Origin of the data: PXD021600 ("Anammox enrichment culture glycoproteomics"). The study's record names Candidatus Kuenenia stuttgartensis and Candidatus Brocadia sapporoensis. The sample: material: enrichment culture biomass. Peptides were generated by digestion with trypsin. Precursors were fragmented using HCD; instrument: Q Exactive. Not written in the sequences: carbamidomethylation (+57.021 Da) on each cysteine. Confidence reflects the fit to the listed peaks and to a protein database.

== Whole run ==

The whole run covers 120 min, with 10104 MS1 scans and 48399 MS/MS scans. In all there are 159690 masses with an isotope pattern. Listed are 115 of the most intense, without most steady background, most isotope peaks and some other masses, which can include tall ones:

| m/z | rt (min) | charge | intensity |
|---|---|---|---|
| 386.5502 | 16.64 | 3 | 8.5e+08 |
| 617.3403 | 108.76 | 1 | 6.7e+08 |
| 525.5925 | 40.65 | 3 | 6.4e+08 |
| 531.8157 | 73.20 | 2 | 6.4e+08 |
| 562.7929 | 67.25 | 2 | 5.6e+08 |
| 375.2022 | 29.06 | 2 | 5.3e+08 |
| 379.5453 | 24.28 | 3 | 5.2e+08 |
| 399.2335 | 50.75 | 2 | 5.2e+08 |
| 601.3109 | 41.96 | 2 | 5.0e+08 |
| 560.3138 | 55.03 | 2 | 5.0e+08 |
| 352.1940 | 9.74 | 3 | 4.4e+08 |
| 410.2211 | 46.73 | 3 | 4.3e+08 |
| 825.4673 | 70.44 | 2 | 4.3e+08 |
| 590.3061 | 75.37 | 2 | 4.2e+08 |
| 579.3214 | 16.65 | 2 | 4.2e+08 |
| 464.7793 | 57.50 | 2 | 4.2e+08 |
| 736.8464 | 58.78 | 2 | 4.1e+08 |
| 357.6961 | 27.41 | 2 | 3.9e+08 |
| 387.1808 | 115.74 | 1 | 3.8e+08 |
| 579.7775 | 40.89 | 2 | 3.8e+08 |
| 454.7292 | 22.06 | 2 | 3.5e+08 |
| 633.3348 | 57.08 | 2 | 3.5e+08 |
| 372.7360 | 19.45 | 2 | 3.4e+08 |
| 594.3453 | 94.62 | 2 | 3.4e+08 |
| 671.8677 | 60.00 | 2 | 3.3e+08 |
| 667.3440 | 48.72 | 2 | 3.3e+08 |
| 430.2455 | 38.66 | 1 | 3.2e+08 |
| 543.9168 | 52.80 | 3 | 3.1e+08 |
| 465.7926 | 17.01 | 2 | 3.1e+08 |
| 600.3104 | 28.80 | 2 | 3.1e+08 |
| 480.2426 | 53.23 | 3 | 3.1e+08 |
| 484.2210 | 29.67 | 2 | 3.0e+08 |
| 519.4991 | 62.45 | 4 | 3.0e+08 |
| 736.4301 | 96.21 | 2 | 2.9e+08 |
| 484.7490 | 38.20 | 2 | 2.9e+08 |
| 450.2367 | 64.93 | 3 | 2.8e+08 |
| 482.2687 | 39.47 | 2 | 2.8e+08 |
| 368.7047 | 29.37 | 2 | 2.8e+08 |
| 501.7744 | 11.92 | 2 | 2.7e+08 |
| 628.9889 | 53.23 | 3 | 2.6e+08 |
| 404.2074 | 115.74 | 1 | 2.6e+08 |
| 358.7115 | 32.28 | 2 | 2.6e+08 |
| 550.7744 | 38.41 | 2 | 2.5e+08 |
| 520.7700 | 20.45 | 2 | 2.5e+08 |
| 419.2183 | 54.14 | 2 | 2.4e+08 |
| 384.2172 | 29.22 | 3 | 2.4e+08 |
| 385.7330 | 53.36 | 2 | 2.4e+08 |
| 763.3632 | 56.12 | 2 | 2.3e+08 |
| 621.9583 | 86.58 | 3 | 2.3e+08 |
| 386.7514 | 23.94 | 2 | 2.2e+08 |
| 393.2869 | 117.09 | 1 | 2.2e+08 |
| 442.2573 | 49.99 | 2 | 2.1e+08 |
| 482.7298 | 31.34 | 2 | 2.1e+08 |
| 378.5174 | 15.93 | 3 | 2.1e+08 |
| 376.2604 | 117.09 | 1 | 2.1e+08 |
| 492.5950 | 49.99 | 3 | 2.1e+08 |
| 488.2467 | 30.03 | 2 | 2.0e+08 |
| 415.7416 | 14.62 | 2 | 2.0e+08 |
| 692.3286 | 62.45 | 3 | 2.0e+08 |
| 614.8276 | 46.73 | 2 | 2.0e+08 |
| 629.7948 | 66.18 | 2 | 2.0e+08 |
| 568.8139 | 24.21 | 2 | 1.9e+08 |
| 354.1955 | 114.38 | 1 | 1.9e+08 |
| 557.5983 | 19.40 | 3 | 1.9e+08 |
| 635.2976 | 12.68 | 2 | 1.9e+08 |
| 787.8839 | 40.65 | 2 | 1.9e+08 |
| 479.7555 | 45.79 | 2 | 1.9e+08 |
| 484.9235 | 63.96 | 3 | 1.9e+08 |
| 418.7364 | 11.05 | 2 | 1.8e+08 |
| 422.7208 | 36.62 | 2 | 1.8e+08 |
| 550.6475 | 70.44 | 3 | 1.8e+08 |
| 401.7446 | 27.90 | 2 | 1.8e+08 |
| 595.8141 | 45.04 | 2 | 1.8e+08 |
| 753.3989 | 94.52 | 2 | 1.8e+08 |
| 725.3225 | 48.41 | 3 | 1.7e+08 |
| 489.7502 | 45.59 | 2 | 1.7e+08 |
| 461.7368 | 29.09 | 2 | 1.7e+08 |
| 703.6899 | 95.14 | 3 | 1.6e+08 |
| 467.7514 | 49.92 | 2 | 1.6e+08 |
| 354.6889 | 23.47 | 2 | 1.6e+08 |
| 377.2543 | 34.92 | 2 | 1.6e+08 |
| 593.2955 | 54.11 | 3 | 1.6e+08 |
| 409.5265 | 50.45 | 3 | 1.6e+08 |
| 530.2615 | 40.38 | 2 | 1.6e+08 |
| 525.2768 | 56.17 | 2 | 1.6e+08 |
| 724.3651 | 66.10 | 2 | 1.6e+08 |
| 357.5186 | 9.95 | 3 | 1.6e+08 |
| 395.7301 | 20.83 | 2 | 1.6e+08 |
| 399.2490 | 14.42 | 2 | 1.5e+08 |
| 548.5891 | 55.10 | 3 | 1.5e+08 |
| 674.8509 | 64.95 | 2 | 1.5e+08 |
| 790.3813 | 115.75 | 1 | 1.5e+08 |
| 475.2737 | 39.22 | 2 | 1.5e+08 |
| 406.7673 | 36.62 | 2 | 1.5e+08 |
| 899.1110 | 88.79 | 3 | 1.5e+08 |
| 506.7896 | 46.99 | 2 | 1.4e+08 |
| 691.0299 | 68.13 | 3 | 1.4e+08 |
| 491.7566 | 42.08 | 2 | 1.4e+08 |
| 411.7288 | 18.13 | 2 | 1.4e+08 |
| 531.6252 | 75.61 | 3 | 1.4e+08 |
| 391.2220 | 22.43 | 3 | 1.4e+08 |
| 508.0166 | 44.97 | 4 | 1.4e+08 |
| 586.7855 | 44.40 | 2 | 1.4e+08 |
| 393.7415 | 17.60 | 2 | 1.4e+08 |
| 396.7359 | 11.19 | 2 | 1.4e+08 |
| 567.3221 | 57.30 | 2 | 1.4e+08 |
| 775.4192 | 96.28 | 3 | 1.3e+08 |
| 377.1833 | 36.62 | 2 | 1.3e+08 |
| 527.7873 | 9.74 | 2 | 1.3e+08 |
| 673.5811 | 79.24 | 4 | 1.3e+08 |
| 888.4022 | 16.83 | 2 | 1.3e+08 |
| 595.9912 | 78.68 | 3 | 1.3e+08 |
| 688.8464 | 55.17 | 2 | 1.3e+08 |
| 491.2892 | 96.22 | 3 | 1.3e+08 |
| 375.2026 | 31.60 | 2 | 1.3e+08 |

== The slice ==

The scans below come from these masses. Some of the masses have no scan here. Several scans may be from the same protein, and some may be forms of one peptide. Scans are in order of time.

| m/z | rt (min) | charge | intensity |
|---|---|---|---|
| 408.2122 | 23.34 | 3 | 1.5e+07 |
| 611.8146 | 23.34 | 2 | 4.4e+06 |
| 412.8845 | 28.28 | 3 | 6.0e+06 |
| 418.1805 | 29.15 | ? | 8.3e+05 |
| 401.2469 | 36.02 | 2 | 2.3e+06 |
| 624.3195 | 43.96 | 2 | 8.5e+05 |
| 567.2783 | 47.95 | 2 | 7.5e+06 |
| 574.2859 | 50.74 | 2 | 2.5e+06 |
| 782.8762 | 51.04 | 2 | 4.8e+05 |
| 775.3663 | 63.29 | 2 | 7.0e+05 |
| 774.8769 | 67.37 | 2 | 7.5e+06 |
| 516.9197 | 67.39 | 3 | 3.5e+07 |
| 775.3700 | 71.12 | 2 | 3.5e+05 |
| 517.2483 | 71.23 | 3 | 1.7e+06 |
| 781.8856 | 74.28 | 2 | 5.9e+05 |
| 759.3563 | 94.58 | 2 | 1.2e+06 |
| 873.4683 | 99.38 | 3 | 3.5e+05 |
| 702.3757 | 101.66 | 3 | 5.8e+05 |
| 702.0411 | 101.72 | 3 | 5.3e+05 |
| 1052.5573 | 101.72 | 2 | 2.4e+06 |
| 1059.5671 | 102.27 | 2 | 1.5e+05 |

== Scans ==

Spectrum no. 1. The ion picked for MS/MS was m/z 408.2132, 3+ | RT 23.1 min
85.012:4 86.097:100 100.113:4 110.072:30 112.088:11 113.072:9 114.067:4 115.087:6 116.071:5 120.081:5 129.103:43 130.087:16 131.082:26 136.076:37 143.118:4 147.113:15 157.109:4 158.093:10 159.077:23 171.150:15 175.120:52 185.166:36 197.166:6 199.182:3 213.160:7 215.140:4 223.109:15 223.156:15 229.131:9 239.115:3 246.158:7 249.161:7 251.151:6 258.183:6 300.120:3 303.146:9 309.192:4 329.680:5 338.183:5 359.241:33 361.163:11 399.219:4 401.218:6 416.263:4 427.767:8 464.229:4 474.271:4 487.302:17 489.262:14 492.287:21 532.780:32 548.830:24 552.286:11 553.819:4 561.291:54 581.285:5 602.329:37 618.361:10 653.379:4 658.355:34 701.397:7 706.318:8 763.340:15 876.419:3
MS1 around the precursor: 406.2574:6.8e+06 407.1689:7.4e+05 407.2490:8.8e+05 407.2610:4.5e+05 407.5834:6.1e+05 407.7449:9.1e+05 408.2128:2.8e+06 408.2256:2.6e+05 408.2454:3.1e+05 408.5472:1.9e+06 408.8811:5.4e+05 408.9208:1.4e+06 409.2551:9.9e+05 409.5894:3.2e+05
What each peak is:
* 175.120 = y1
* 246.158 = y2
* 359.241 = y3
* 474.271 = y4
* 658.355 = y6
* 329.680 = y6 2+
* 489.262 = y8 2+
* 532.780 = y9 2+
* 159.077 = b2
* 157.109 = y1-H2O
* 158.093 = y1-NH3
* 229.131 = y2-NH3
* 399.219 = y7-NH3 2+
* 552.286 = y10-H2O 2+
* 131.082 = a2
* 300.120 = int(PSD)
* 464.229 = int(GSYR)
* 86.097 = immonium L/I
* 112.088 = immonium R-NH3
* 136.076 = immonium Y
Possible peptides:
1. TGSYRPSDLAR, 99%

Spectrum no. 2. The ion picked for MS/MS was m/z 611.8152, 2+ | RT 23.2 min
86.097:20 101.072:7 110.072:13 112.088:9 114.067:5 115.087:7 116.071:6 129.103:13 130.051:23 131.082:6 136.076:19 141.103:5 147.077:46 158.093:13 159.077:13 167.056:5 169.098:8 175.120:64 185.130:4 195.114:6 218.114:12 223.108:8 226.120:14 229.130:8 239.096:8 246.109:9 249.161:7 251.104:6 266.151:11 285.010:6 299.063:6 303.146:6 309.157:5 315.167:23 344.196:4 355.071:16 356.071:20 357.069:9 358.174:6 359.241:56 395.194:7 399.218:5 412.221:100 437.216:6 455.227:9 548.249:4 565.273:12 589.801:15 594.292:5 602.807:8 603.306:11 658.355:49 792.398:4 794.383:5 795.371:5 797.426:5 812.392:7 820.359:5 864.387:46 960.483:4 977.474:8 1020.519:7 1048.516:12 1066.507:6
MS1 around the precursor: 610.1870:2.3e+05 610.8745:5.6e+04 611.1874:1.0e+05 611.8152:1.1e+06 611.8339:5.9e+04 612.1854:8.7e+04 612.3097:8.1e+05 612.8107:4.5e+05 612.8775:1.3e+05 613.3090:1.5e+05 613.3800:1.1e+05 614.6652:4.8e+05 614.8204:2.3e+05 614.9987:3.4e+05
The same neutral mass as scan 1, in a different charge state and at about the same time. Recurring here: that scan's b2, y1, y3 and y6.
What each peak is:
* 175.120 = y1
* 359.241 = y3
* 658.355 = y6
* 159.077 = b2
* 246.109 = b3
* 565.273 = b5
* 864.387 = b8
* 977.474 = b9
* 1048.516 = b10
* 158.093 = y1-NH3
* 229.130 = y2-NH3
* 797.426 = y7-NH3
* 399.218 = y7-NH3 2+
* 548.249 = b5-NH3
* 131.082 = a2
* 218.114 = a3
* 1020.519 = a10
* 602.807 = p-H2O 2+
* 603.306 = p-NH3 2+
* 185.130 = int(LA)
* 223.108 = int(SY-CO)
* 251.104 = int(SY)
* 86.097 = immonium L/I
* 112.088 = immonium R-NH3
* 136.076 = immonium Y
Possible peptides:
1. TGSYRPSDLAR, 99%
Likely interfering peptide: VGNSPQTQPPAQ/2 at m/z 612.31, with y1 147.077, y3 315.167, b4 358.174, y4 412.221, b5 455.227, b8 812.392

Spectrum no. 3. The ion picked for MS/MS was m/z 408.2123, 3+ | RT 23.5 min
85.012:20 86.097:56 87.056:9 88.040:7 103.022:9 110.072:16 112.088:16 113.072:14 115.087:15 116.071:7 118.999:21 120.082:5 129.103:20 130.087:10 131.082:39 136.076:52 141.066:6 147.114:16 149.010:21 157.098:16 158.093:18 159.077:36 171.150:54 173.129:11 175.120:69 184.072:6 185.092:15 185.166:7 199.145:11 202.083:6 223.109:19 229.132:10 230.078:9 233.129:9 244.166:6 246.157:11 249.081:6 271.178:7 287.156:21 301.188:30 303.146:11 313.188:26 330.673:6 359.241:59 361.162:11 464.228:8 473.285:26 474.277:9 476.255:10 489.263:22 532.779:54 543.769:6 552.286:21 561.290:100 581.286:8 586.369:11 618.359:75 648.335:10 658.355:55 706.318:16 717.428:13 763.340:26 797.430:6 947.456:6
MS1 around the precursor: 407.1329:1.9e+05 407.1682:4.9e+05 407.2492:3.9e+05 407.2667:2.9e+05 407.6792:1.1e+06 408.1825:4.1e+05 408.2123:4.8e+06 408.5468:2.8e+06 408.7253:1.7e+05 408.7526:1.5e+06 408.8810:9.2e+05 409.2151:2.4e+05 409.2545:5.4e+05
The same neutral mass as scan 2, in a different charge state and at about the same time. Recurring here: scan 2's b2, y1, y3 and y6.
What each peak is:
* 175.120 = y1
* 246.157 = y2
* 359.241 = y3
* 658.355 = y6
* 489.263 = y8 2+
* 532.779 = y9 2+
* 159.077 = b2
* 158.093 = y1-NH3
* 229.132 = y2-NH3
* 797.430 = y7-NH3
* 552.286 = y10-H2O 2+
* 141.066 = b2-H2O
* 131.082 = a2
* 157.098 = int(PS-CO)
* 185.092 = int(PS)
* 464.228 = int(GSYR)
* 86.097 = immonium L/I
* 88.040 = immonium D
* 112.088 = immonium R-NH3
* 136.076 = immonium Y
Possible peptides:
1. TGSYRPSDLAR, 99%

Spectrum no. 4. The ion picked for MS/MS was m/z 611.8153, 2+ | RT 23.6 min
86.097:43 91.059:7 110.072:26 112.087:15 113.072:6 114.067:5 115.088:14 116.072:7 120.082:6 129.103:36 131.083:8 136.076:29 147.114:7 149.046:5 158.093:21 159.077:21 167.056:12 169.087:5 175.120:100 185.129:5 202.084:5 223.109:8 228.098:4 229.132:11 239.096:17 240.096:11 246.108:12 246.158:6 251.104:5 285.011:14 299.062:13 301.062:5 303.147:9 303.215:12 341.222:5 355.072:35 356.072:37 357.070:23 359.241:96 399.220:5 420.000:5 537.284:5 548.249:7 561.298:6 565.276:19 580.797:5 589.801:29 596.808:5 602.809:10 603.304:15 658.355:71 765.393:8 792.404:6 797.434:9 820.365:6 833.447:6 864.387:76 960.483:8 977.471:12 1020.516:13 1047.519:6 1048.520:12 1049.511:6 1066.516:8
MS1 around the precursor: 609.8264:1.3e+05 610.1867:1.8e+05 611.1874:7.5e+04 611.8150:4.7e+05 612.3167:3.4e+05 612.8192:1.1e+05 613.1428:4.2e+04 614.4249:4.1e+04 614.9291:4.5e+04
Same precursor as scan 2 and at about the same time. The peaks in common include that scan's b2, b3, b5, b8, b9, y1, y3 and y6.
What each peak is:
* 175.120 = y1
* 246.158 = y2
* 359.241 = y3
* 561.298 = y5
* 658.355 = y6
* 159.077 = b2
* 246.108 = b3
* 565.276 = b5
* 864.387 = b8
* 977.471 = b9
* 158.093 = y1-NH3
* 229.132 = y2-NH3
* 797.434 = y7-NH3
* 399.220 = y7-NH3 2+
* 1047.519 = y9-NH3
* 228.098 = b3-H2O
* 548.249 = b5-NH3
* 131.083 = a2
* 602.809 = p-H2O 2+
* 603.304 = p-NH3 2+
* 185.129 = int(LA)
* 223.109 = int(SY-CO)
* 251.104 = int(SY)
* 86.097 = immonium L/I
* 112.087 = immonium R-NH3
* 136.076 = immonium Y
Possible peptides:
1. TGSYRPSDLAR, 99%

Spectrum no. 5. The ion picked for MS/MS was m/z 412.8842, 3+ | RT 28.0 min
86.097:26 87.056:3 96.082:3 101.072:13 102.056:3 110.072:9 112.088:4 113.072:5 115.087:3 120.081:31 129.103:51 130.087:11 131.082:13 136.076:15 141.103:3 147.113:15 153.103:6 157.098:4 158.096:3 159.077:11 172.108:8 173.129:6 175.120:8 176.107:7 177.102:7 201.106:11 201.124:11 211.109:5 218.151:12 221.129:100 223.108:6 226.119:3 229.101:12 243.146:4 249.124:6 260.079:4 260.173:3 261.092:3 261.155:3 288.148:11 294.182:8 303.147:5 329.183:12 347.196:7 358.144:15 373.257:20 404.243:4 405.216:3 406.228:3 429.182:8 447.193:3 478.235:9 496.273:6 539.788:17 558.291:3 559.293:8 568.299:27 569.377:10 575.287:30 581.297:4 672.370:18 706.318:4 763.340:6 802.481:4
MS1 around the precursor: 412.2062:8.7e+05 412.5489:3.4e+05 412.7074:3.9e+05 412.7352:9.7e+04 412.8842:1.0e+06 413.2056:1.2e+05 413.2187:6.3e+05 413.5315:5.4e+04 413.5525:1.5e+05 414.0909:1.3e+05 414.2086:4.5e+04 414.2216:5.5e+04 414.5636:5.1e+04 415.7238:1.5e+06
Compared with scan 1, this peptide measures about 14.01 Da heavier. Recurring here: that scan's b2. Shifted by that mass, divided by the ion's charge: scan 1's y2 to 260.173, y3 to 373.257, y6 to 672.370, y8 2+ to 496.273, y9 2+ to 539.788.
What each peak is:
* 260.173 = y2
* 373.257 = y3
* 672.370 = y6
* 496.273 = y8 2+
* 539.788 = y9 2+
* 568.299 = y10 2+
* 159.077 = b2
* 172.108 = y1-NH3
* 243.146 = y2-NH3
* 558.291 = y5-NH3
* 406.228 = y7-NH3 2+
* 559.293 = y10-H2O 2+
* 131.082 = a2
* 86.097 = immonium L/I
* 112.088 = immonium R-NH3
* 136.076 = immonium Y
Possible peptides:
1. TGSYRPSDLAR[Methyl], 75%

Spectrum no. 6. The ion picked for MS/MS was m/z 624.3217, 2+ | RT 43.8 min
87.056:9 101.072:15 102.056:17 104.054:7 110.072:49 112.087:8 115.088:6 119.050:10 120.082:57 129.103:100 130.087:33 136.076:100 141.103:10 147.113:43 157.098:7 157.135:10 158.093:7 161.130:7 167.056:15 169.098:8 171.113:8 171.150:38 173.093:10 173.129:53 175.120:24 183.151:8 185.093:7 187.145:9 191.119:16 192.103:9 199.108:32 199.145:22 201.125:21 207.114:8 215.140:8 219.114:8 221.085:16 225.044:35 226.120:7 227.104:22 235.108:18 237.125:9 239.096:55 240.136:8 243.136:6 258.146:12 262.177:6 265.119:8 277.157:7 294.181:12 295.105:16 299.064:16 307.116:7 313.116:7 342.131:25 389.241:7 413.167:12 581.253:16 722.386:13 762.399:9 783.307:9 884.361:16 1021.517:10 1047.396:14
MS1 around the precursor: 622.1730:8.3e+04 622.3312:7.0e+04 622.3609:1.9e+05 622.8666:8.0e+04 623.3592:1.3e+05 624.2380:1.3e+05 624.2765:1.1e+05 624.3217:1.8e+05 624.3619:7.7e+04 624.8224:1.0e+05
What each peak is:
* 147.113 = y1
* 294.181 = y2
* 722.386 = y6
* 227.104 = b2
* 342.131 = b3
* 413.167 = b4
* 129.103 = y1-H2O
* 130.087 = y1-NH3
* 277.157 = y2-NH3
* 199.108 = a2
* 101.072 = immonium Q
* 102.056 = immonium E
* 120.082 = immonium F
Possible peptides:
1. PEDALTQQAFK, 99%

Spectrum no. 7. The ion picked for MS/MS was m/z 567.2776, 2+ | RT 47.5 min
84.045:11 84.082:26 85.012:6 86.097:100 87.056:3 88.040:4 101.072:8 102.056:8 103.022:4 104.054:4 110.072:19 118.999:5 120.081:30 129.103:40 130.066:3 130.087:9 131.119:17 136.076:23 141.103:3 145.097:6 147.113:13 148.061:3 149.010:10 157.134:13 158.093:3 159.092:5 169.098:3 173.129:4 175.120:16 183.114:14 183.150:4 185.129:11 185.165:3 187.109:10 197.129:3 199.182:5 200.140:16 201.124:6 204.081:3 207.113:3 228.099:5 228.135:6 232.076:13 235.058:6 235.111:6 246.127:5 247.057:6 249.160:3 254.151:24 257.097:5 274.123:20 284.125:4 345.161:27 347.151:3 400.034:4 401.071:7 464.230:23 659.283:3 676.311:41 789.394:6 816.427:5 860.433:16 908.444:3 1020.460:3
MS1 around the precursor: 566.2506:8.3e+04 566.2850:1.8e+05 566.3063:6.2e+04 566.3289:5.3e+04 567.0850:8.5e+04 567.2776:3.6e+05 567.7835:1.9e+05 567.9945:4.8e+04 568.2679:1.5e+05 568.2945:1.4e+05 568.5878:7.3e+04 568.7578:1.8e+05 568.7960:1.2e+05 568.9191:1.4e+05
What each peak is:
* 175.120 = y1
* 464.230 = y4
* 676.311 = y6
* 789.394 = y7
* 860.433 = y8
* 1020.460 = y9
* 274.123 = b2
* 345.161 = b3
* 158.093 = y1-NH3
* 659.283 = y6-NH3
* 246.127 = a2
* 284.125 = int(PDA)
* 86.097 = immonium L/I
* 88.040 = immonium D
* 104.054 = immonium M
Possible peptides:
1. ICAIPDAMSR, 99%

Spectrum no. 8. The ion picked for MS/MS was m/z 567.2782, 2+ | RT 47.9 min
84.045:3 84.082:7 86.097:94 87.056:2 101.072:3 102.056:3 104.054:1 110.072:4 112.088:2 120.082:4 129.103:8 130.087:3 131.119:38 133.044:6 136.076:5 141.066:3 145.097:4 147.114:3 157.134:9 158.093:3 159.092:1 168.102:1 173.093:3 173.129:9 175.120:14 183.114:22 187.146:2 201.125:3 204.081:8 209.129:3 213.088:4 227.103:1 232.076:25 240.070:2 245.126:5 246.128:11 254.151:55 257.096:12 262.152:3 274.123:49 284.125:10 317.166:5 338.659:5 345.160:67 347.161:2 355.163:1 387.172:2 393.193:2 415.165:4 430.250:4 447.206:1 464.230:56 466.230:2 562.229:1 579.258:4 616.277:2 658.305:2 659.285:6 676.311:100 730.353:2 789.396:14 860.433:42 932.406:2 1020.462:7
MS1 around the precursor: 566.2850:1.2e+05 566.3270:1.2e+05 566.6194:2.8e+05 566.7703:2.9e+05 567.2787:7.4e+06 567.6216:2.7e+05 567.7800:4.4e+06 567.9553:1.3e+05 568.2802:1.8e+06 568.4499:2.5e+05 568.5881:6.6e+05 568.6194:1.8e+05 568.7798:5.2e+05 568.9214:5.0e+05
The same precursor as scan 7 and at about the same time. Shared peaks include that scan's b2, b3, y1, y4, y6, y7, y8 and y9.
What each peak is:
* 175.120 = y1
* 262.152 = y2
* 393.193 = y3
* 464.230 = y4
* 579.258 = y5
* 676.311 = y6
* 338.659 = y6 2+
* 789.396 = y7
* 860.433 = y8
* 1020.462 = y9
* 274.123 = b2
* 345.160 = b3
* 158.093 = y1-NH3
* 245.126 = y2-NH3
* 447.206 = y4-NH3
* 562.229 = y5-NH3
* 658.305 = y6-H2O
* 659.285 = y6-NH3
* 246.128 = a2
* 317.166 = a3
* 204.081 = int(CA-CO)
* 213.088 = int(PD)
* 232.076 = int(CA)
* 284.125 = int(PDA)
* 415.165 = int(PDAM)
* 86.097 = immonium L/I
* 104.054 = immonium M
* 112.088 = immonium R-NH3
* 133.044 = immonium C(cam)
Possible peptides:
1. ICAIPDAMSR, 99%

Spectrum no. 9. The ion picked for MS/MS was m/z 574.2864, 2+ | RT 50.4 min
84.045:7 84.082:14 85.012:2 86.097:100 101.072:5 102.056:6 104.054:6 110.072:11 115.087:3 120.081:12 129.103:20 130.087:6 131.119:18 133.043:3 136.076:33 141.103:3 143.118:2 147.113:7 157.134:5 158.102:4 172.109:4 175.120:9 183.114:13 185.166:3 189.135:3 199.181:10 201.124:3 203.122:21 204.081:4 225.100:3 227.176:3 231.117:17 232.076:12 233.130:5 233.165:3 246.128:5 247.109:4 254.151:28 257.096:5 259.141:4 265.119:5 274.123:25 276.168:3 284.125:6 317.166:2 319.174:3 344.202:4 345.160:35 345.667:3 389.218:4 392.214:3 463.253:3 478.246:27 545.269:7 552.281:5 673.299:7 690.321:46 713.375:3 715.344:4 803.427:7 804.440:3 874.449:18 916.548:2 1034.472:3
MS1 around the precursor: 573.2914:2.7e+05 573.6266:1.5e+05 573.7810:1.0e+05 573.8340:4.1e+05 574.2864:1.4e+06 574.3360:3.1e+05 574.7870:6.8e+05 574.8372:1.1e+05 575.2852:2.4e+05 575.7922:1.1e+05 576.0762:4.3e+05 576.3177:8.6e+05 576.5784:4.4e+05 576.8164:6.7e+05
Relative to scan 8, this peptide measures about 14.02 Da heavier. The peaks in common include scan 8's b2 and b3. Shifted by that mass, divided by the ion's charge: that scan's y1 to 189.135, y2 to 276.168, y4 to 478.246, y6 to 690.321, y6 2+ to 345.667.
What each peak is:
* 189.135 = y1
* 276.168 = y2
* 478.246 = y4
* 690.321 = y6
* 345.667 = y6 2+
* 874.449 = y8
* 1034.472 = y9
* 274.123 = b2
* 345.160 = b3
* 172.109 = y1-NH3
* 259.141 = y2-NH3
* 673.299 = y6-NH3
* 246.128 = a2
* 317.166 = a3
* 204.081 = int(CA-CO)
* 232.076 = int(CA)
* 284.125 = int(PDA)
* 86.097 = immonium L/I
* 104.054 = immonium M
* 133.043 = immonium C(cam)
Possible peptides:
1. ICAIPDAMSR[Methyl], 90%

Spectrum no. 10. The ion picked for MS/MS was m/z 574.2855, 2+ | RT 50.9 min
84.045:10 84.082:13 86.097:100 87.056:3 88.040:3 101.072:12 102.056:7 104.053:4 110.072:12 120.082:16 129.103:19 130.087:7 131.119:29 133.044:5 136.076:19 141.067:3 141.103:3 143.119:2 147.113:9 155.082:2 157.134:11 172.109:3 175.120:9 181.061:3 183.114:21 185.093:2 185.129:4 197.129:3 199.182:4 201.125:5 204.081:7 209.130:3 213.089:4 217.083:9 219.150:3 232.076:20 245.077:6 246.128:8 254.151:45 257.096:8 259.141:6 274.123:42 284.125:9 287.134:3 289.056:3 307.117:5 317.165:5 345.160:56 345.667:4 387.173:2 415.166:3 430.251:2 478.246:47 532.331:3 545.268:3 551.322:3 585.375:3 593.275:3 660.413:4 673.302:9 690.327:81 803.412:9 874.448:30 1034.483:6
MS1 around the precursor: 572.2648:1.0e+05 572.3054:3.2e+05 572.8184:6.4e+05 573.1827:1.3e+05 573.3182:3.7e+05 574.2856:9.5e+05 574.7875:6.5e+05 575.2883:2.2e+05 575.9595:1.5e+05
Same precursor as scan 9 and at about the same time. The peaks in common include that scan's b2, b3, y4, y6, y6 2+, y8 and y9.
What each peak is:
* 478.246 = y4
* 593.275 = y5
* 690.327 = y6
* 345.667 = y6 2+
* 803.412 = y7
* 874.448 = y8
* 1034.483 = y9
* 274.123 = b2
* 345.160 = b3
* 172.109 = y1-NH3
* 259.141 = y2-NH3
* 673.302 = y6-NH3
* 246.128 = a2
* 317.165 = a3
* 157.134 = int(AI-CO)
* 185.093 = int(PD-CO)
* 185.129 = int(AI)
* 204.081 = int(CA-CO)
* 213.089 = int(PD)
* 232.076 = int(CA)
* 284.125 = int(PDA)
* 415.166 = int(PDAM)
* 86.097 = immonium L/I
* 88.040 = immonium D
* 104.053 = immonium M
* 133.044 = immonium C(cam)
Possible peptides:
1. ICAIPDAMSR[Methyl], 80%

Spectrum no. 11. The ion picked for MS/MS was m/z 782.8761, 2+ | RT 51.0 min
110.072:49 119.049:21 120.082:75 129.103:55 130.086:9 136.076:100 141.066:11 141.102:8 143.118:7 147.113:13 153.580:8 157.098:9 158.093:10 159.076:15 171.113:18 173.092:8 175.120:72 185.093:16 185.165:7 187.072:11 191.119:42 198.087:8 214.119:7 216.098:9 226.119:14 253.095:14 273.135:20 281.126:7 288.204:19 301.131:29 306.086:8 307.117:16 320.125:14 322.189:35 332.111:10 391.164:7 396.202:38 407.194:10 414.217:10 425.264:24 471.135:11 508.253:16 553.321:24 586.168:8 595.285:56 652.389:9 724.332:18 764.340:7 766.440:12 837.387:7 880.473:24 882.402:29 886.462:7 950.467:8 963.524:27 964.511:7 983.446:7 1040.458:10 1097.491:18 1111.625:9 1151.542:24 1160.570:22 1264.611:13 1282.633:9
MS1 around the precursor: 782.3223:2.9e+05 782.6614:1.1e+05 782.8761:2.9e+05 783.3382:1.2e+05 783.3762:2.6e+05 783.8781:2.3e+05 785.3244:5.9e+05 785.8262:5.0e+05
What each peak is:
* 175.120 = y1
* 288.204 = y2
* 425.264 = y3
* 553.321 = y4
* 652.389 = y5
* 766.440 = y6
* 880.473 = y7
* 391.164 = b4
* 158.093 = y1-NH3
* 1282.633 = y11-CH4SO
* 191.119 = a2
* 320.125 = int(FDG)
* 110.072 = immonium H
* 120.082 = immonium F
Possible peptides:
1. AFDGFM[Oxidation]NNVQHLR, 99%

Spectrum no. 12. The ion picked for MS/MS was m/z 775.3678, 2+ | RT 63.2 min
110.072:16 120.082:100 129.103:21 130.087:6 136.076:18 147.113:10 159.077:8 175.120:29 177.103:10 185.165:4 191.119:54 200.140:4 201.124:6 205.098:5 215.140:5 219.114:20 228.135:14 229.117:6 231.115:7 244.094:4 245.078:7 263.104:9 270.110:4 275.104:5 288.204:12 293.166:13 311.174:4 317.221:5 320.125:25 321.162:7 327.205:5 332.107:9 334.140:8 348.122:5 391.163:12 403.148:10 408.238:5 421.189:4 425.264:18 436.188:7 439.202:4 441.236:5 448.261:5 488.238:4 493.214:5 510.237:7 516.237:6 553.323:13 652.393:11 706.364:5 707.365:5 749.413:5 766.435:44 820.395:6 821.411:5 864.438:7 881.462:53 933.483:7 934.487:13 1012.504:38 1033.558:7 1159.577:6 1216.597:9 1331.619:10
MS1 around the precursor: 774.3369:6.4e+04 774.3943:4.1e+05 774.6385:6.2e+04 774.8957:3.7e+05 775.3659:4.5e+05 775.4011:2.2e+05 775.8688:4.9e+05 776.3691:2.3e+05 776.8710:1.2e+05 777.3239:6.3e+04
Relative to scan 11, the neutral mass is about 15.02 Da lighter. The peaks in common include that scan's b4, y1, y2, y3, y4, y5 and y6.
What each peak is:
* 175.120 = y1
* 288.204 = y2
* 425.264 = y3
* 553.323 = y4
* 652.393 = y5
* 766.435 = y6
* 881.462 = y7
* 441.236 = y7 2+
* 1012.504 = y8
* 1159.577 = y9
* 1216.597 = y10
* 1331.619 = y11
* 219.114 = b2
* 334.140 = b3
* 391.163 = b4
* 408.238 = y3-NH3
* 749.413 = y6-NH3
* 864.438 = y7-NH3
* 191.119 = a2
* 177.103 = int(GF-CO)
* 200.140 = int(VQ-CO)
* 205.098 = int(GF)
* 228.135 = int(VQ)
* 263.104 = int(FD)
* 320.125 = int(FDG)
* 110.072 = immonium H
* 120.082 = immonium F
Possible peptides:
1. AFDGFMN[Deamidated]NVQHLR, 99%

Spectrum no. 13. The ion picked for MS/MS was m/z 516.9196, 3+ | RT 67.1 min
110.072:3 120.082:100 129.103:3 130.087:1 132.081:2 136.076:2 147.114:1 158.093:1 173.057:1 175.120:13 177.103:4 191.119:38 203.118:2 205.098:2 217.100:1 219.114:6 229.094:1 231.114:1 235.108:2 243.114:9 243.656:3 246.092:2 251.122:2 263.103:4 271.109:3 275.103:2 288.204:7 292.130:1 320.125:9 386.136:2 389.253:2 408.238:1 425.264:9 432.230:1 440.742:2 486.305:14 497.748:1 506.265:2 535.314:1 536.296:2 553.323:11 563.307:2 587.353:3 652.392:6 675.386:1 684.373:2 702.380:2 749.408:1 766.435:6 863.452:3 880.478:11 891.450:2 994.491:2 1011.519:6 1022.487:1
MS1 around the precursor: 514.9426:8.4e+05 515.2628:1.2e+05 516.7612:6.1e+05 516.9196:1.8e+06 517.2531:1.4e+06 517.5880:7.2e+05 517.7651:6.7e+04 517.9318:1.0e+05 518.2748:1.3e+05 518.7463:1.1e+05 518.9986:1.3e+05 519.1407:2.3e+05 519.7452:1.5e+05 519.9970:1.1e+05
Relative to scan 12, the neutral mass is about 0.98 Da lighter. Shared peaks include that scan's b2, y1, y2, y3, y4, y5 and y6. Shifted by that mass, divided by the ion's charge: that scan's y7 to 880.478, y7 2+ to 440.742, y8 to 1011.519.
What each peak is:
* 175.120 = y1
* 288.204 = y2
* 425.264 = y3
* 553.323 = y4
* 652.392 = y5
* 766.435 = y6
* 880.478 = y7
* 440.742 = y7 2+
* 1011.519 = y8
* 506.265 = y8 2+
* 219.114 = b2
* 158.093 = y1-NH3
* 408.238 = y3-NH3
* 535.314 = y4-H2O
* 536.296 = y4-NH3
* 749.408 = y6-NH3
* 863.452 = y7-NH3
* 432.230 = y7-NH3 2+
* 994.491 = y8-NH3
* 497.748 = y8-NH3 2+
* 191.119 = a2
* 173.057 = int(DG)
* 177.103 = int(GF-CO)
* 205.098 = int(GF)
* 229.094 = int(NN)
* 235.108 = int(FD-CO)
* 246.092 = int(MN)
* 263.103 = int(FD)
* 320.125 = int(FDG)
* 110.072 = immonium H
* 120.082 = immonium F
Possible peptides:
1. AFDGFMNNVQHLR, 99%

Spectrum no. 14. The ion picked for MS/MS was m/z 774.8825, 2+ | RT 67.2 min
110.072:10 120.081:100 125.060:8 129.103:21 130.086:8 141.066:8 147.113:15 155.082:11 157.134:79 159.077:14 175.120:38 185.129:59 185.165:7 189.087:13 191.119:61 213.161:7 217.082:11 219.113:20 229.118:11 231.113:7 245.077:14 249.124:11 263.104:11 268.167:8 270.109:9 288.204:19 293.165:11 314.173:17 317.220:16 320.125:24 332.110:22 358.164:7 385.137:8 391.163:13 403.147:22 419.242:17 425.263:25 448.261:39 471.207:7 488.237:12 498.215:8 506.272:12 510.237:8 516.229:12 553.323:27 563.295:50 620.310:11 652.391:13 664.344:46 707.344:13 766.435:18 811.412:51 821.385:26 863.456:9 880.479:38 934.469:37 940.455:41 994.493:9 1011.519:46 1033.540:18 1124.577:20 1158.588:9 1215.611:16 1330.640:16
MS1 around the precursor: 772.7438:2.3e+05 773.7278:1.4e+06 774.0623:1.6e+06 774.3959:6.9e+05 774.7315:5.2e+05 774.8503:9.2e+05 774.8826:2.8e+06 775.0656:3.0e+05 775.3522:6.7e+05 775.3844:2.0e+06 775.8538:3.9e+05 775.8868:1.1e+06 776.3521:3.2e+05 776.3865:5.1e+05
Same neutral mass as scan 13, in a different charge state and at about the same time. Shared peaks include that scan's y1, y2, y3, y4, y5, y6, y7 and y8.
What each peak is:
* 175.120 = y1
* 288.204 = y2
* 425.263 = y3
* 553.323 = y4
* 652.391 = y5
* 766.435 = y6
* 880.479 = y7
* 1011.519 = y8
* 1158.588 = y9
* 1215.611 = y10
* 1330.640 = y11
* 219.113 = b2
* 391.163 = b4
* 863.456 = y7-NH3
* 994.493 = y8-NH3
* 191.119 = a2
* 320.125 = int(FDG)
* 110.072 = immonium H
* 120.081 = immonium F
Possible peptides:
1. AFDGFMNNVQHLR, 90%

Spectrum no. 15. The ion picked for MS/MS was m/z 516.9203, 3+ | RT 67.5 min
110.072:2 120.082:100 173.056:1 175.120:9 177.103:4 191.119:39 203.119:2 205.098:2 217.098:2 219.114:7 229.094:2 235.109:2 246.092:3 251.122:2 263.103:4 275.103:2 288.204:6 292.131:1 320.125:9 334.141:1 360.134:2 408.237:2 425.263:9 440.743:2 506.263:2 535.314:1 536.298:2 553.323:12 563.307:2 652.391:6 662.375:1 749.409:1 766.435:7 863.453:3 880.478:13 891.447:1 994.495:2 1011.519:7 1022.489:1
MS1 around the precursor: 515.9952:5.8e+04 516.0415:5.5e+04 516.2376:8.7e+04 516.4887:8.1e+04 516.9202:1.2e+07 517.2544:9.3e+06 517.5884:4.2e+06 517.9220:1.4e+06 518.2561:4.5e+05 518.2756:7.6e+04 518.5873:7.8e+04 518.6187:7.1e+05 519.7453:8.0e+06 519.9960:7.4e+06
Same precursor as scan 13 and at about the same time. Recurring here: scan 13's y3, y4, y5, y6, y7, y7 2+, y8 and y8 2+.
What each peak is:
* 175.120 = y1
* 288.204 = y2
* 425.263 = y3
* 553.323 = y4
* 652.391 = y5
* 766.435 = y6
* 880.478 = y7
* 440.743 = y7 2+
* 1011.519 = y8
* 506.263 = y8 2+
* 219.114 = b2
* 334.141 = b3
* 408.237 = y3-NH3
* 535.314 = y4-H2O
* 536.298 = y4-NH3
* 749.409 = y6-NH3
* 863.453 = y7-NH3
* 994.495 = y8-NH3
* 191.119 = a2
* 173.056 = int(DG)
* 177.103 = int(GF-CO)
* 205.098 = int(GF)
* 229.094 = int(NN)
* 235.109 = int(FD-CO)
* 246.092 = int(MN)
* 263.103 = int(FD)
* 320.125 = int(FDG)
* 360.134 = int(MNN)
* 110.072 = immonium H
* 120.082 = immonium F
Possible peptides:
1. AFDGFMNNVQHLR, 99%

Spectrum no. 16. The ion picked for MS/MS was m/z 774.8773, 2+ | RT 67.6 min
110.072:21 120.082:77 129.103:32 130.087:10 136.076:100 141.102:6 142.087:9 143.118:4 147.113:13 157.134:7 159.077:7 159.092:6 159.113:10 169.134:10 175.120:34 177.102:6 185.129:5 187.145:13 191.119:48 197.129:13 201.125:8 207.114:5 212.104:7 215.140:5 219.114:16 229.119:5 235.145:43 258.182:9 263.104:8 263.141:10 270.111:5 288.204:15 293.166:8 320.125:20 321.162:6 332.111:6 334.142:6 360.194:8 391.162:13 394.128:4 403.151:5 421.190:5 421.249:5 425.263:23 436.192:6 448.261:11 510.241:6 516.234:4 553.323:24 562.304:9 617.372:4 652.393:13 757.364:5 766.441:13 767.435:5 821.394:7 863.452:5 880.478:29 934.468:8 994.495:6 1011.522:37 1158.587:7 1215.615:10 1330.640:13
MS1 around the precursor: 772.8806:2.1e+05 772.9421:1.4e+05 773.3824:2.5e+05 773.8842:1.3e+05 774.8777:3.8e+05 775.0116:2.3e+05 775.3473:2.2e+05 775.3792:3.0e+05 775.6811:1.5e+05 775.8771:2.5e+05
Same neutral mass as scan 15, at another charge and at about the same time. Shared peaks include that scan's y1, y2, y3, y4, y5, y6, y7 and y8.
What each peak is:
* 175.120 = y1
* 288.204 = y2
* 425.263 = y3
* 553.323 = y4
* 652.393 = y5
* 766.441 = y6
* 880.478 = y7
* 1011.522 = y8
* 1158.587 = y9
* 1215.615 = y10
* 1330.640 = y11
* 219.114 = b2
* 334.142 = b3
* 391.162 = b4
* 863.452 = y7-NH3
* 994.495 = y8-NH3
* 191.119 = a2
* 263.104 = int(FD)
* 320.125 = int(FDG)
* 110.072 = immonium H
* 120.082 = immonium F
Possible peptides:
1. AFDGFMNNVQHLR, 99%

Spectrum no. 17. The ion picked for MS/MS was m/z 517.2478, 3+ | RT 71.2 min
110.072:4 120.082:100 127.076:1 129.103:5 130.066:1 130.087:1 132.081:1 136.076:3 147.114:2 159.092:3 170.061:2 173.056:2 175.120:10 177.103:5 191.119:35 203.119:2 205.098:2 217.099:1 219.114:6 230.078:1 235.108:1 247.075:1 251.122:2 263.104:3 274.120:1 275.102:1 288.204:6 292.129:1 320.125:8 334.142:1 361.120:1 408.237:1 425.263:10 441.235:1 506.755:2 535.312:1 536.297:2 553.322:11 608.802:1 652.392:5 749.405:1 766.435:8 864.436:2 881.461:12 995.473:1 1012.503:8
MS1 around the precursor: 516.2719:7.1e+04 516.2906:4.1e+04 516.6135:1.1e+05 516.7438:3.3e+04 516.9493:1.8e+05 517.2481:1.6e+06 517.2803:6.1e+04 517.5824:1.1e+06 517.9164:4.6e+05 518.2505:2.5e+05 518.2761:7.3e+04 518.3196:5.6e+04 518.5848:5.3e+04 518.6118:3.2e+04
The same neutral mass as scan 12, at another charge, but 8 min later. Recurring here: that scan's y2, y3, y4, y5, y6, y7, y7 2+ and y8.
What each peak is:
* 175.120 = y1
* 288.204 = y2
* 425.263 = y3
* 553.322 = y4
* 652.392 = y5
* 766.435 = y6
* 881.461 = y7
* 441.235 = y7 2+
* 1012.503 = y8
* 506.755 = y8 2+
* 608.802 = y10 2+
* 219.114 = b2
* 334.142 = b3
* 408.237 = y3-NH3
* 535.312 = y4-H2O
* 536.297 = y4-NH3
* 749.405 = y6-NH3
* 864.436 = y7-NH3
* 995.473 = y8-NH3
* 191.119 = a2
* 173.056 = int(DG)
* 177.103 = int(GF-CO)
* 205.098 = int(GF)
* 230.078 = int(N[Deamidated]N)
* 235.108 = int(FD-CO)
* 247.075 = int(MN[Deamidated])
* 263.104 = int(FD)
* 320.125 = int(FDG)
* 361.120 = int(MN[Deamidated]N)
* 110.072 = immonium H
* 120.082 = immonium F
Possible peptides:
1. AFDGFMN[Deamidated]NVQHLR, 98%

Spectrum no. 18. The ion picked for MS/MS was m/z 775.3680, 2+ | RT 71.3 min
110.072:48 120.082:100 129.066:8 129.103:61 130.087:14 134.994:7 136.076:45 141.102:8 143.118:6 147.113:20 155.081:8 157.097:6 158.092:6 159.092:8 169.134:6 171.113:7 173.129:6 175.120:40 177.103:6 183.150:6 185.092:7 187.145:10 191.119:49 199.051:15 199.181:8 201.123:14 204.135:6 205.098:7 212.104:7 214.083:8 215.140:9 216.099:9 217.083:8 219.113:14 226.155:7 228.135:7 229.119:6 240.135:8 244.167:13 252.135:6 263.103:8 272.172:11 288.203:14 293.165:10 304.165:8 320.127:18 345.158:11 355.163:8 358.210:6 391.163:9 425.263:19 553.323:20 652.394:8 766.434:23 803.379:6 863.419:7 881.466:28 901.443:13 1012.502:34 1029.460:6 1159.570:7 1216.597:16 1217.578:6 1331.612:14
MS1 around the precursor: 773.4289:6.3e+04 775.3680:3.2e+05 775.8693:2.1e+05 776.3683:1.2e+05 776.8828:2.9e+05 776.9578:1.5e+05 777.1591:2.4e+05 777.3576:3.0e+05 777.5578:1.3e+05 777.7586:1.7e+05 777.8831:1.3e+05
The same neutral mass as scan 17, at another charge and at about the same time. The peaks in common include scan 17's y1, y2, y3, y4, y5, y6, y7 and y8.
What each peak is:
* 175.120 = y1
* 288.203 = y2
* 425.263 = y3
* 553.323 = y4
* 652.394 = y5
* 766.434 = y6
* 881.466 = y7
* 1012.502 = y8
* 1159.570 = y9
* 1216.597 = y10
* 1331.612 = y11
* 219.113 = b2
* 391.163 = b4
* 158.092 = y1-NH3
* 191.119 = a2
* 177.103 = int(GF-CO)
* 205.098 = int(GF)
* 228.135 = int(VQ)
* 263.103 = int(FD)
* 320.127 = int(FDG)
* 110.072 = immonium H
* 120.082 = immonium F
Possible peptides:
1. AFDGFMN[Deamidated]NVQHLR, 98%

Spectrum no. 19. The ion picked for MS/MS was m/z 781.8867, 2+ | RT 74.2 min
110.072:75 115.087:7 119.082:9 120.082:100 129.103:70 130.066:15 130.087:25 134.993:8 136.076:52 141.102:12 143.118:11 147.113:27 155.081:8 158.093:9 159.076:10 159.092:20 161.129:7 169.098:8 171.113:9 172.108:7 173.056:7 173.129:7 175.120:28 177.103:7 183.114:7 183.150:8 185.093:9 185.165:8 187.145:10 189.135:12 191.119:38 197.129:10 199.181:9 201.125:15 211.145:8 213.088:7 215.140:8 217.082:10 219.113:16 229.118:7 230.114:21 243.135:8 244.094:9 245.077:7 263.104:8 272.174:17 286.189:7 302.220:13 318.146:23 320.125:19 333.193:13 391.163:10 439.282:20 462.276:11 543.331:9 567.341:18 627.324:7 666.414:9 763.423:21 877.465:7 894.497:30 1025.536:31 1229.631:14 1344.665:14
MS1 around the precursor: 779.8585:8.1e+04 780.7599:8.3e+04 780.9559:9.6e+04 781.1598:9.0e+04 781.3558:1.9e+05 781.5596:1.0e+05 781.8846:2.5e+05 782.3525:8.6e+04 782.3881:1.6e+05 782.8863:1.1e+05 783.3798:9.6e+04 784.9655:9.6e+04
Compared with scan 14, the neutral mass is about 14.01 Da heavier. Recurring here: scan 14's b2 and b4. Moved by the same mass: that scan's y2 to 302.220, y3 to 439.282, y4 to 567.341, y5 to 666.414, y7 to 894.497.
What each peak is:
* 189.135 = y1
* 302.220 = y2
* 439.282 = y3
* 567.341 = y4
* 666.414 = y5
* 894.497 = y7
* 1025.536 = y8
* 1229.631 = y10
* 1344.665 = y11
* 219.113 = b2
* 391.163 = b4
* 172.108 = y1-NH3
* 763.423 = y6-NH3
* 877.465 = y7-NH3
* 191.119 = a2
* 173.056 = int(DG)
* 263.104 = int(FD)
* 320.125 = int(FDG)
* 110.072 = immonium H
* 120.082 = immonium F
Possible peptides:
1. AFDGFMNNVQHLR[Methyl], 80%

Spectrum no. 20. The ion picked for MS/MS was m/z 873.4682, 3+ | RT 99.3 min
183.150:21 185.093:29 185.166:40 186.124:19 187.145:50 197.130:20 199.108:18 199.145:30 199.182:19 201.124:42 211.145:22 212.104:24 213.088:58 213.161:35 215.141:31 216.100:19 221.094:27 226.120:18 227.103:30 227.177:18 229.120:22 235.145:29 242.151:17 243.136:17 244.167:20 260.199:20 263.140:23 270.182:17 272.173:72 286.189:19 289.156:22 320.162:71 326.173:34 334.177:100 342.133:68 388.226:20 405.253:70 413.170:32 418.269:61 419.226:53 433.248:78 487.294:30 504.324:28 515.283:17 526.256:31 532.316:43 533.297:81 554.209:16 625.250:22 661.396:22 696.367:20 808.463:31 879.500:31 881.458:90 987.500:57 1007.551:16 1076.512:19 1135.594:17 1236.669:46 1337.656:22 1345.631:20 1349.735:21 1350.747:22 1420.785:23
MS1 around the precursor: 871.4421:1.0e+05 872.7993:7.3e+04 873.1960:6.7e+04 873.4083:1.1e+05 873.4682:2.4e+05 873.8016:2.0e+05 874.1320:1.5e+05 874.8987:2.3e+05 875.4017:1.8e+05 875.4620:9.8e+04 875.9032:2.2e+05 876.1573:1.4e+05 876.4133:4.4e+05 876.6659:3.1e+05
What each peak is:
* 260.199 = y2
* 418.269 = y4
* 533.297 = y5
* 661.396 = y6
* 808.463 = y7
* 879.500 = y8
* 1007.551 = y9
* 1236.669 = y11
* 1349.735 = y12
* 1420.785 = y13
* 881.458 = y16 2+
* 987.500 = y18 2+
* 334.177 = b3
* 433.248 = b4
* 532.316 = b5
* 201.124 = y4-NH3 2+
* 515.283 = y5-H2O
* 405.253 = a4
* 504.324 = a5
* 320.162 = int(GYV)
* 326.173 = int(IPD)
* 342.133 = int(DPE)
* 413.170 = int(PEDA)
* 526.256 = int(PEDAL)
* 554.209 = int(PDPED)
* 625.250 = int(PDPEDA)
* 1350.747 = y12 iso1
Possible peptides:
1. LGYVVIPDPEDALTQQAFKN[Deamidated]GTIK, 99%

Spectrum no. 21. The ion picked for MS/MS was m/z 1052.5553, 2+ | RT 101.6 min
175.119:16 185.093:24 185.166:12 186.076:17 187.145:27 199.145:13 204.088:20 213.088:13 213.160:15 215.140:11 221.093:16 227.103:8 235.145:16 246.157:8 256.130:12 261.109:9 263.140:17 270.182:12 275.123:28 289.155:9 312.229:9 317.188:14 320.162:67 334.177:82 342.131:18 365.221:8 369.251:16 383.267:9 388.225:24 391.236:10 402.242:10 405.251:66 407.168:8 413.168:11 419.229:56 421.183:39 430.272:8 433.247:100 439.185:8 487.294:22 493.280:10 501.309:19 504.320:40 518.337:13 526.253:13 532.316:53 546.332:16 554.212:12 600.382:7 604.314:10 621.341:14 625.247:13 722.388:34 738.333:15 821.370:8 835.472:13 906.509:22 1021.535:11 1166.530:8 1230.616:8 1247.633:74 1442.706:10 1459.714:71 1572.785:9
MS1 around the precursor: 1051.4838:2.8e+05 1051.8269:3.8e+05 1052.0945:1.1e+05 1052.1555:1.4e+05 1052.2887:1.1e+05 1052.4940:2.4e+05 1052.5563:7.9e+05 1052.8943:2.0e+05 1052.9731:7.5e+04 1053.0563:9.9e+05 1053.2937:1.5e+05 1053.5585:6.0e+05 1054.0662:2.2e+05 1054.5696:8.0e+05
Compared with scan 20, the neutral mass is about 514.29 Da lighter. The peaks in common include scan 20's b3, b4 and b5. Shifted by that mass: that scan's y8 to 365.221 (y3 here), y11 to 722.388 (y6 here), y13 to 906.509 (y8 here).
What each peak is:
* 365.221 = y3
* 493.280 = y4
* 621.341 = y5
* 722.388 = y6
* 835.472 = y7
* 906.509 = y8
* 1021.535 = y9
* 1247.633 = y11
* 1459.714 = y13
* 1572.785 = y14
* 334.177 = b3
* 433.247 = b4
* 532.316 = b5
* 604.314 = y5-NH3
* 1230.616 = y11-NH3
* 405.251 = a4
* 504.320 = a5
* 312.229 = int(VVI)
* 320.162 = int(GYV)
* 342.131 = int(DPE)
* 413.168 = int(PEDA)
* 419.229 = int(GYVV)
* 439.185 = int(PDPE)
* 526.253 = int(PEDAL)
* 554.212 = int(PDPED)
* 625.247 = int(PDPEDA)
Possible peptides:
1. LGYVVIPDPEDALTQQAFK, 99%

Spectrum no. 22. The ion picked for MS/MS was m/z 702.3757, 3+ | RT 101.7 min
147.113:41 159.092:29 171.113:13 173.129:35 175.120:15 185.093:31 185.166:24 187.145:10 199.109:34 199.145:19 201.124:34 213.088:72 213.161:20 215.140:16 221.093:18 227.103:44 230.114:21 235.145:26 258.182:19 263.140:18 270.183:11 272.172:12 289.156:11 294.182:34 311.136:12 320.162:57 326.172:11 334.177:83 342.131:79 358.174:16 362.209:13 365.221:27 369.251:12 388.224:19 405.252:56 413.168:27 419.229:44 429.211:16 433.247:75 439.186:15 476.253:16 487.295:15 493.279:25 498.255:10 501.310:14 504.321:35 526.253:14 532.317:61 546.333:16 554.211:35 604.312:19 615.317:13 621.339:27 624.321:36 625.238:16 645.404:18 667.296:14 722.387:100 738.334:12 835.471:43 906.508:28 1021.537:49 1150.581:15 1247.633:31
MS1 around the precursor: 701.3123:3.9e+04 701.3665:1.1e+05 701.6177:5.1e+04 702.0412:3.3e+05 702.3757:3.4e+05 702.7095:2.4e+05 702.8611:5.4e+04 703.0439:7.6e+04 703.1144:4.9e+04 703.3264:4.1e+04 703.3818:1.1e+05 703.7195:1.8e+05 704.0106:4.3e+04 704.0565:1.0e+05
What each peak is:
* 147.113 = y1
* 294.182 = y2
* 365.221 = y3
* 493.279 = y4
* 621.339 = y5
* 722.387 = y6
* 835.471 = y7
* 906.508 = y8
* 1021.537 = y9
* 1150.581 = y10
* 1247.633 = y11
* 624.321 = y11 2+
* 171.113 = b2
* 334.177 = b3
* 433.247 = b4
* 532.317 = b5
* 645.404 = b6
* 476.253 = y4-NH3
* 604.312 = y5-NH3
* 615.317 = y11-H2O 2+
* 405.252 = a4
* 504.321 = a5
* 185.093 = int(PD-CO)
* 185.166 = int(VI-CO)
* 187.145 = int(LT-CO)
* 199.109 = int(PE-CO)
* 199.145 = int(VV)
* 213.088 = int(PD)
* 213.161 = int(VI)
* 215.140 = int(LT)
* 221.093 = int(GY)
* 227.103 = int(PE)
* 230.114 = int(TQ)
* 235.145 = int(YV-CO)
* 263.140 = int(YV)
* 320.162 = int(GYV)
* 326.172 = int(IPD)
* 342.131 = int(DPE)
* 358.174 = int(TQQ)
* 362.209 = int(YVV)
* 413.168 = int(PEDA)
* 419.229 = int(GYVV)
* 429.211 = int(TQQA)
* 439.186 = int(PDPE)
* 526.253 = int(PEDAL)
* 554.211 = int(PDPED)
Possible peptides:
1. LGYVVIPDPEDALTQQAFK isolated at M+1, 99%

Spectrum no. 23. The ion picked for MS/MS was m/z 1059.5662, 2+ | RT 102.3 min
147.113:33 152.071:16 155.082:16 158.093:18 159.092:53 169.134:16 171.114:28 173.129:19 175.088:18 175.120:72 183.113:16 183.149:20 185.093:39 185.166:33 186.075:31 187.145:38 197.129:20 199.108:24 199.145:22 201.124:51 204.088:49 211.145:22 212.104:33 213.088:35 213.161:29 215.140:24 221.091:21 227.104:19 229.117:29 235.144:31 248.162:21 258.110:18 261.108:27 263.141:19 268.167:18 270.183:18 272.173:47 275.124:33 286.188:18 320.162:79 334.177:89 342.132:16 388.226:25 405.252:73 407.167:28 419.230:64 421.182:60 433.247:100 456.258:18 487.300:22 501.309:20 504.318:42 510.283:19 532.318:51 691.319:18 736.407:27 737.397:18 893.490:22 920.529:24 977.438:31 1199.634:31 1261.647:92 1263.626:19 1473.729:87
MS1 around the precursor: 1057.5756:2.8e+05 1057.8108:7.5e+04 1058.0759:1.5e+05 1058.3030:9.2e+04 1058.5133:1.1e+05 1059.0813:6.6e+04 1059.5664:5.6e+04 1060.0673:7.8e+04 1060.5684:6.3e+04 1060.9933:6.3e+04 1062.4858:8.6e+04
What each peak is: none made
Possible peptides: no peptide assigned

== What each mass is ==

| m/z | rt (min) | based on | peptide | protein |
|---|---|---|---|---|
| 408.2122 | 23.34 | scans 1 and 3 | TGSYRPSDLAR | Glutamate synthase (NADPH) large chain (Q1PYI0) |
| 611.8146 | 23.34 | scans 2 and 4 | TGSYRPSDLAR | Glutamate synthase (NADPH) large chain (Q1PYI0) |
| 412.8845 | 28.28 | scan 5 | TGSYRPSDLAR[Methyl] (uncertain) | Glutamate synthase (NADPH) large chain (Q1PYI0), if the peptide is right |
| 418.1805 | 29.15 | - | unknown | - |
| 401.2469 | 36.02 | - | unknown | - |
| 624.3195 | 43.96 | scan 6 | PEDALTQQAFK | Glutamate synthase (NADPH) large chain (Q1PYI0) |
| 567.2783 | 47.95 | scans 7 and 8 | ICAIPDAMSR | Glutamate synthase (NADPH) large chain (Q1PYI0) |
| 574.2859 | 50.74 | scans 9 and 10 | ICAIPDAMSR[Methyl] | Glutamate synthase (NADPH) large chain (Q1PYI0) |
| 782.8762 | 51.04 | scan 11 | AFDGFM[Oxidation]NNVQHLR | Glutamate synthase (NADPH) large chain (Q1PYI0) |
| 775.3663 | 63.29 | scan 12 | AFDGFMN[Deamidated]NVQHLR | Glutamate synthase (NADPH) large chain (Q1PYI0) |
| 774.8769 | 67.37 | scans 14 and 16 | AFDGFMNNVQHLR | Glutamate synthase (NADPH) large chain (Q1PYI0) |
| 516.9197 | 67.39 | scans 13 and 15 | AFDGFMNNVQHLR | Glutamate synthase (NADPH) large chain (Q1PYI0) |
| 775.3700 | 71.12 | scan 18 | AFDGFMN[Deamidated]NVQHLR | Glutamate synthase (NADPH) large chain (Q1PYI0) |
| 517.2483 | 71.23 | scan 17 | AFDGFMN[Deamidated]NVQHLR | Glutamate synthase (NADPH) large chain (Q1PYI0) |
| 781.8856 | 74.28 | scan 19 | AFDGFMNNVQHLR[Methyl] (uncertain) | Glutamate synthase (NADPH) large chain (Q1PYI0), if the peptide is right |
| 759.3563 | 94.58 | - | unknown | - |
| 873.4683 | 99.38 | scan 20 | LGYVVIPDPEDALTQQAFKN[Deamidated]GTIK | Glutamate synthase (NADPH) large chain (Q1PYI0) |
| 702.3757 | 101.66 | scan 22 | LGYVVIPDPEDALTQQAFK isolated at M+1 | Glutamate synthase (NADPH) large chain (Q1PYI0) |
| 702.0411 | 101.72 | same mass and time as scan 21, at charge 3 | LGYVVIPDPEDALTQQAFK | Glutamate synthase (NADPH) large chain (Q1PYI0) |
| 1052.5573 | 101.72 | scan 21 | LGYVVIPDPEDALTQQAFK | Glutamate synthase (NADPH) large chain (Q1PYI0) |
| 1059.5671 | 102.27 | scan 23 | unknown | - |

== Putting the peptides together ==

- Scans 1, 2, 3, 4, 6, 7, 8, 9, 11, 12, 13, 14, 15, 16, 17, 18, 20, 21 and 22: 6 peptides of Glutamate synthase (NADPH) large chain (KsCSTR_11170, Q1PYI0, Kuenenia stuttgartiensis). These scans cover residues 243-266, 274-296 and 307-317 of its 525 residues. Scans 5, 10 and 19 may belong here too.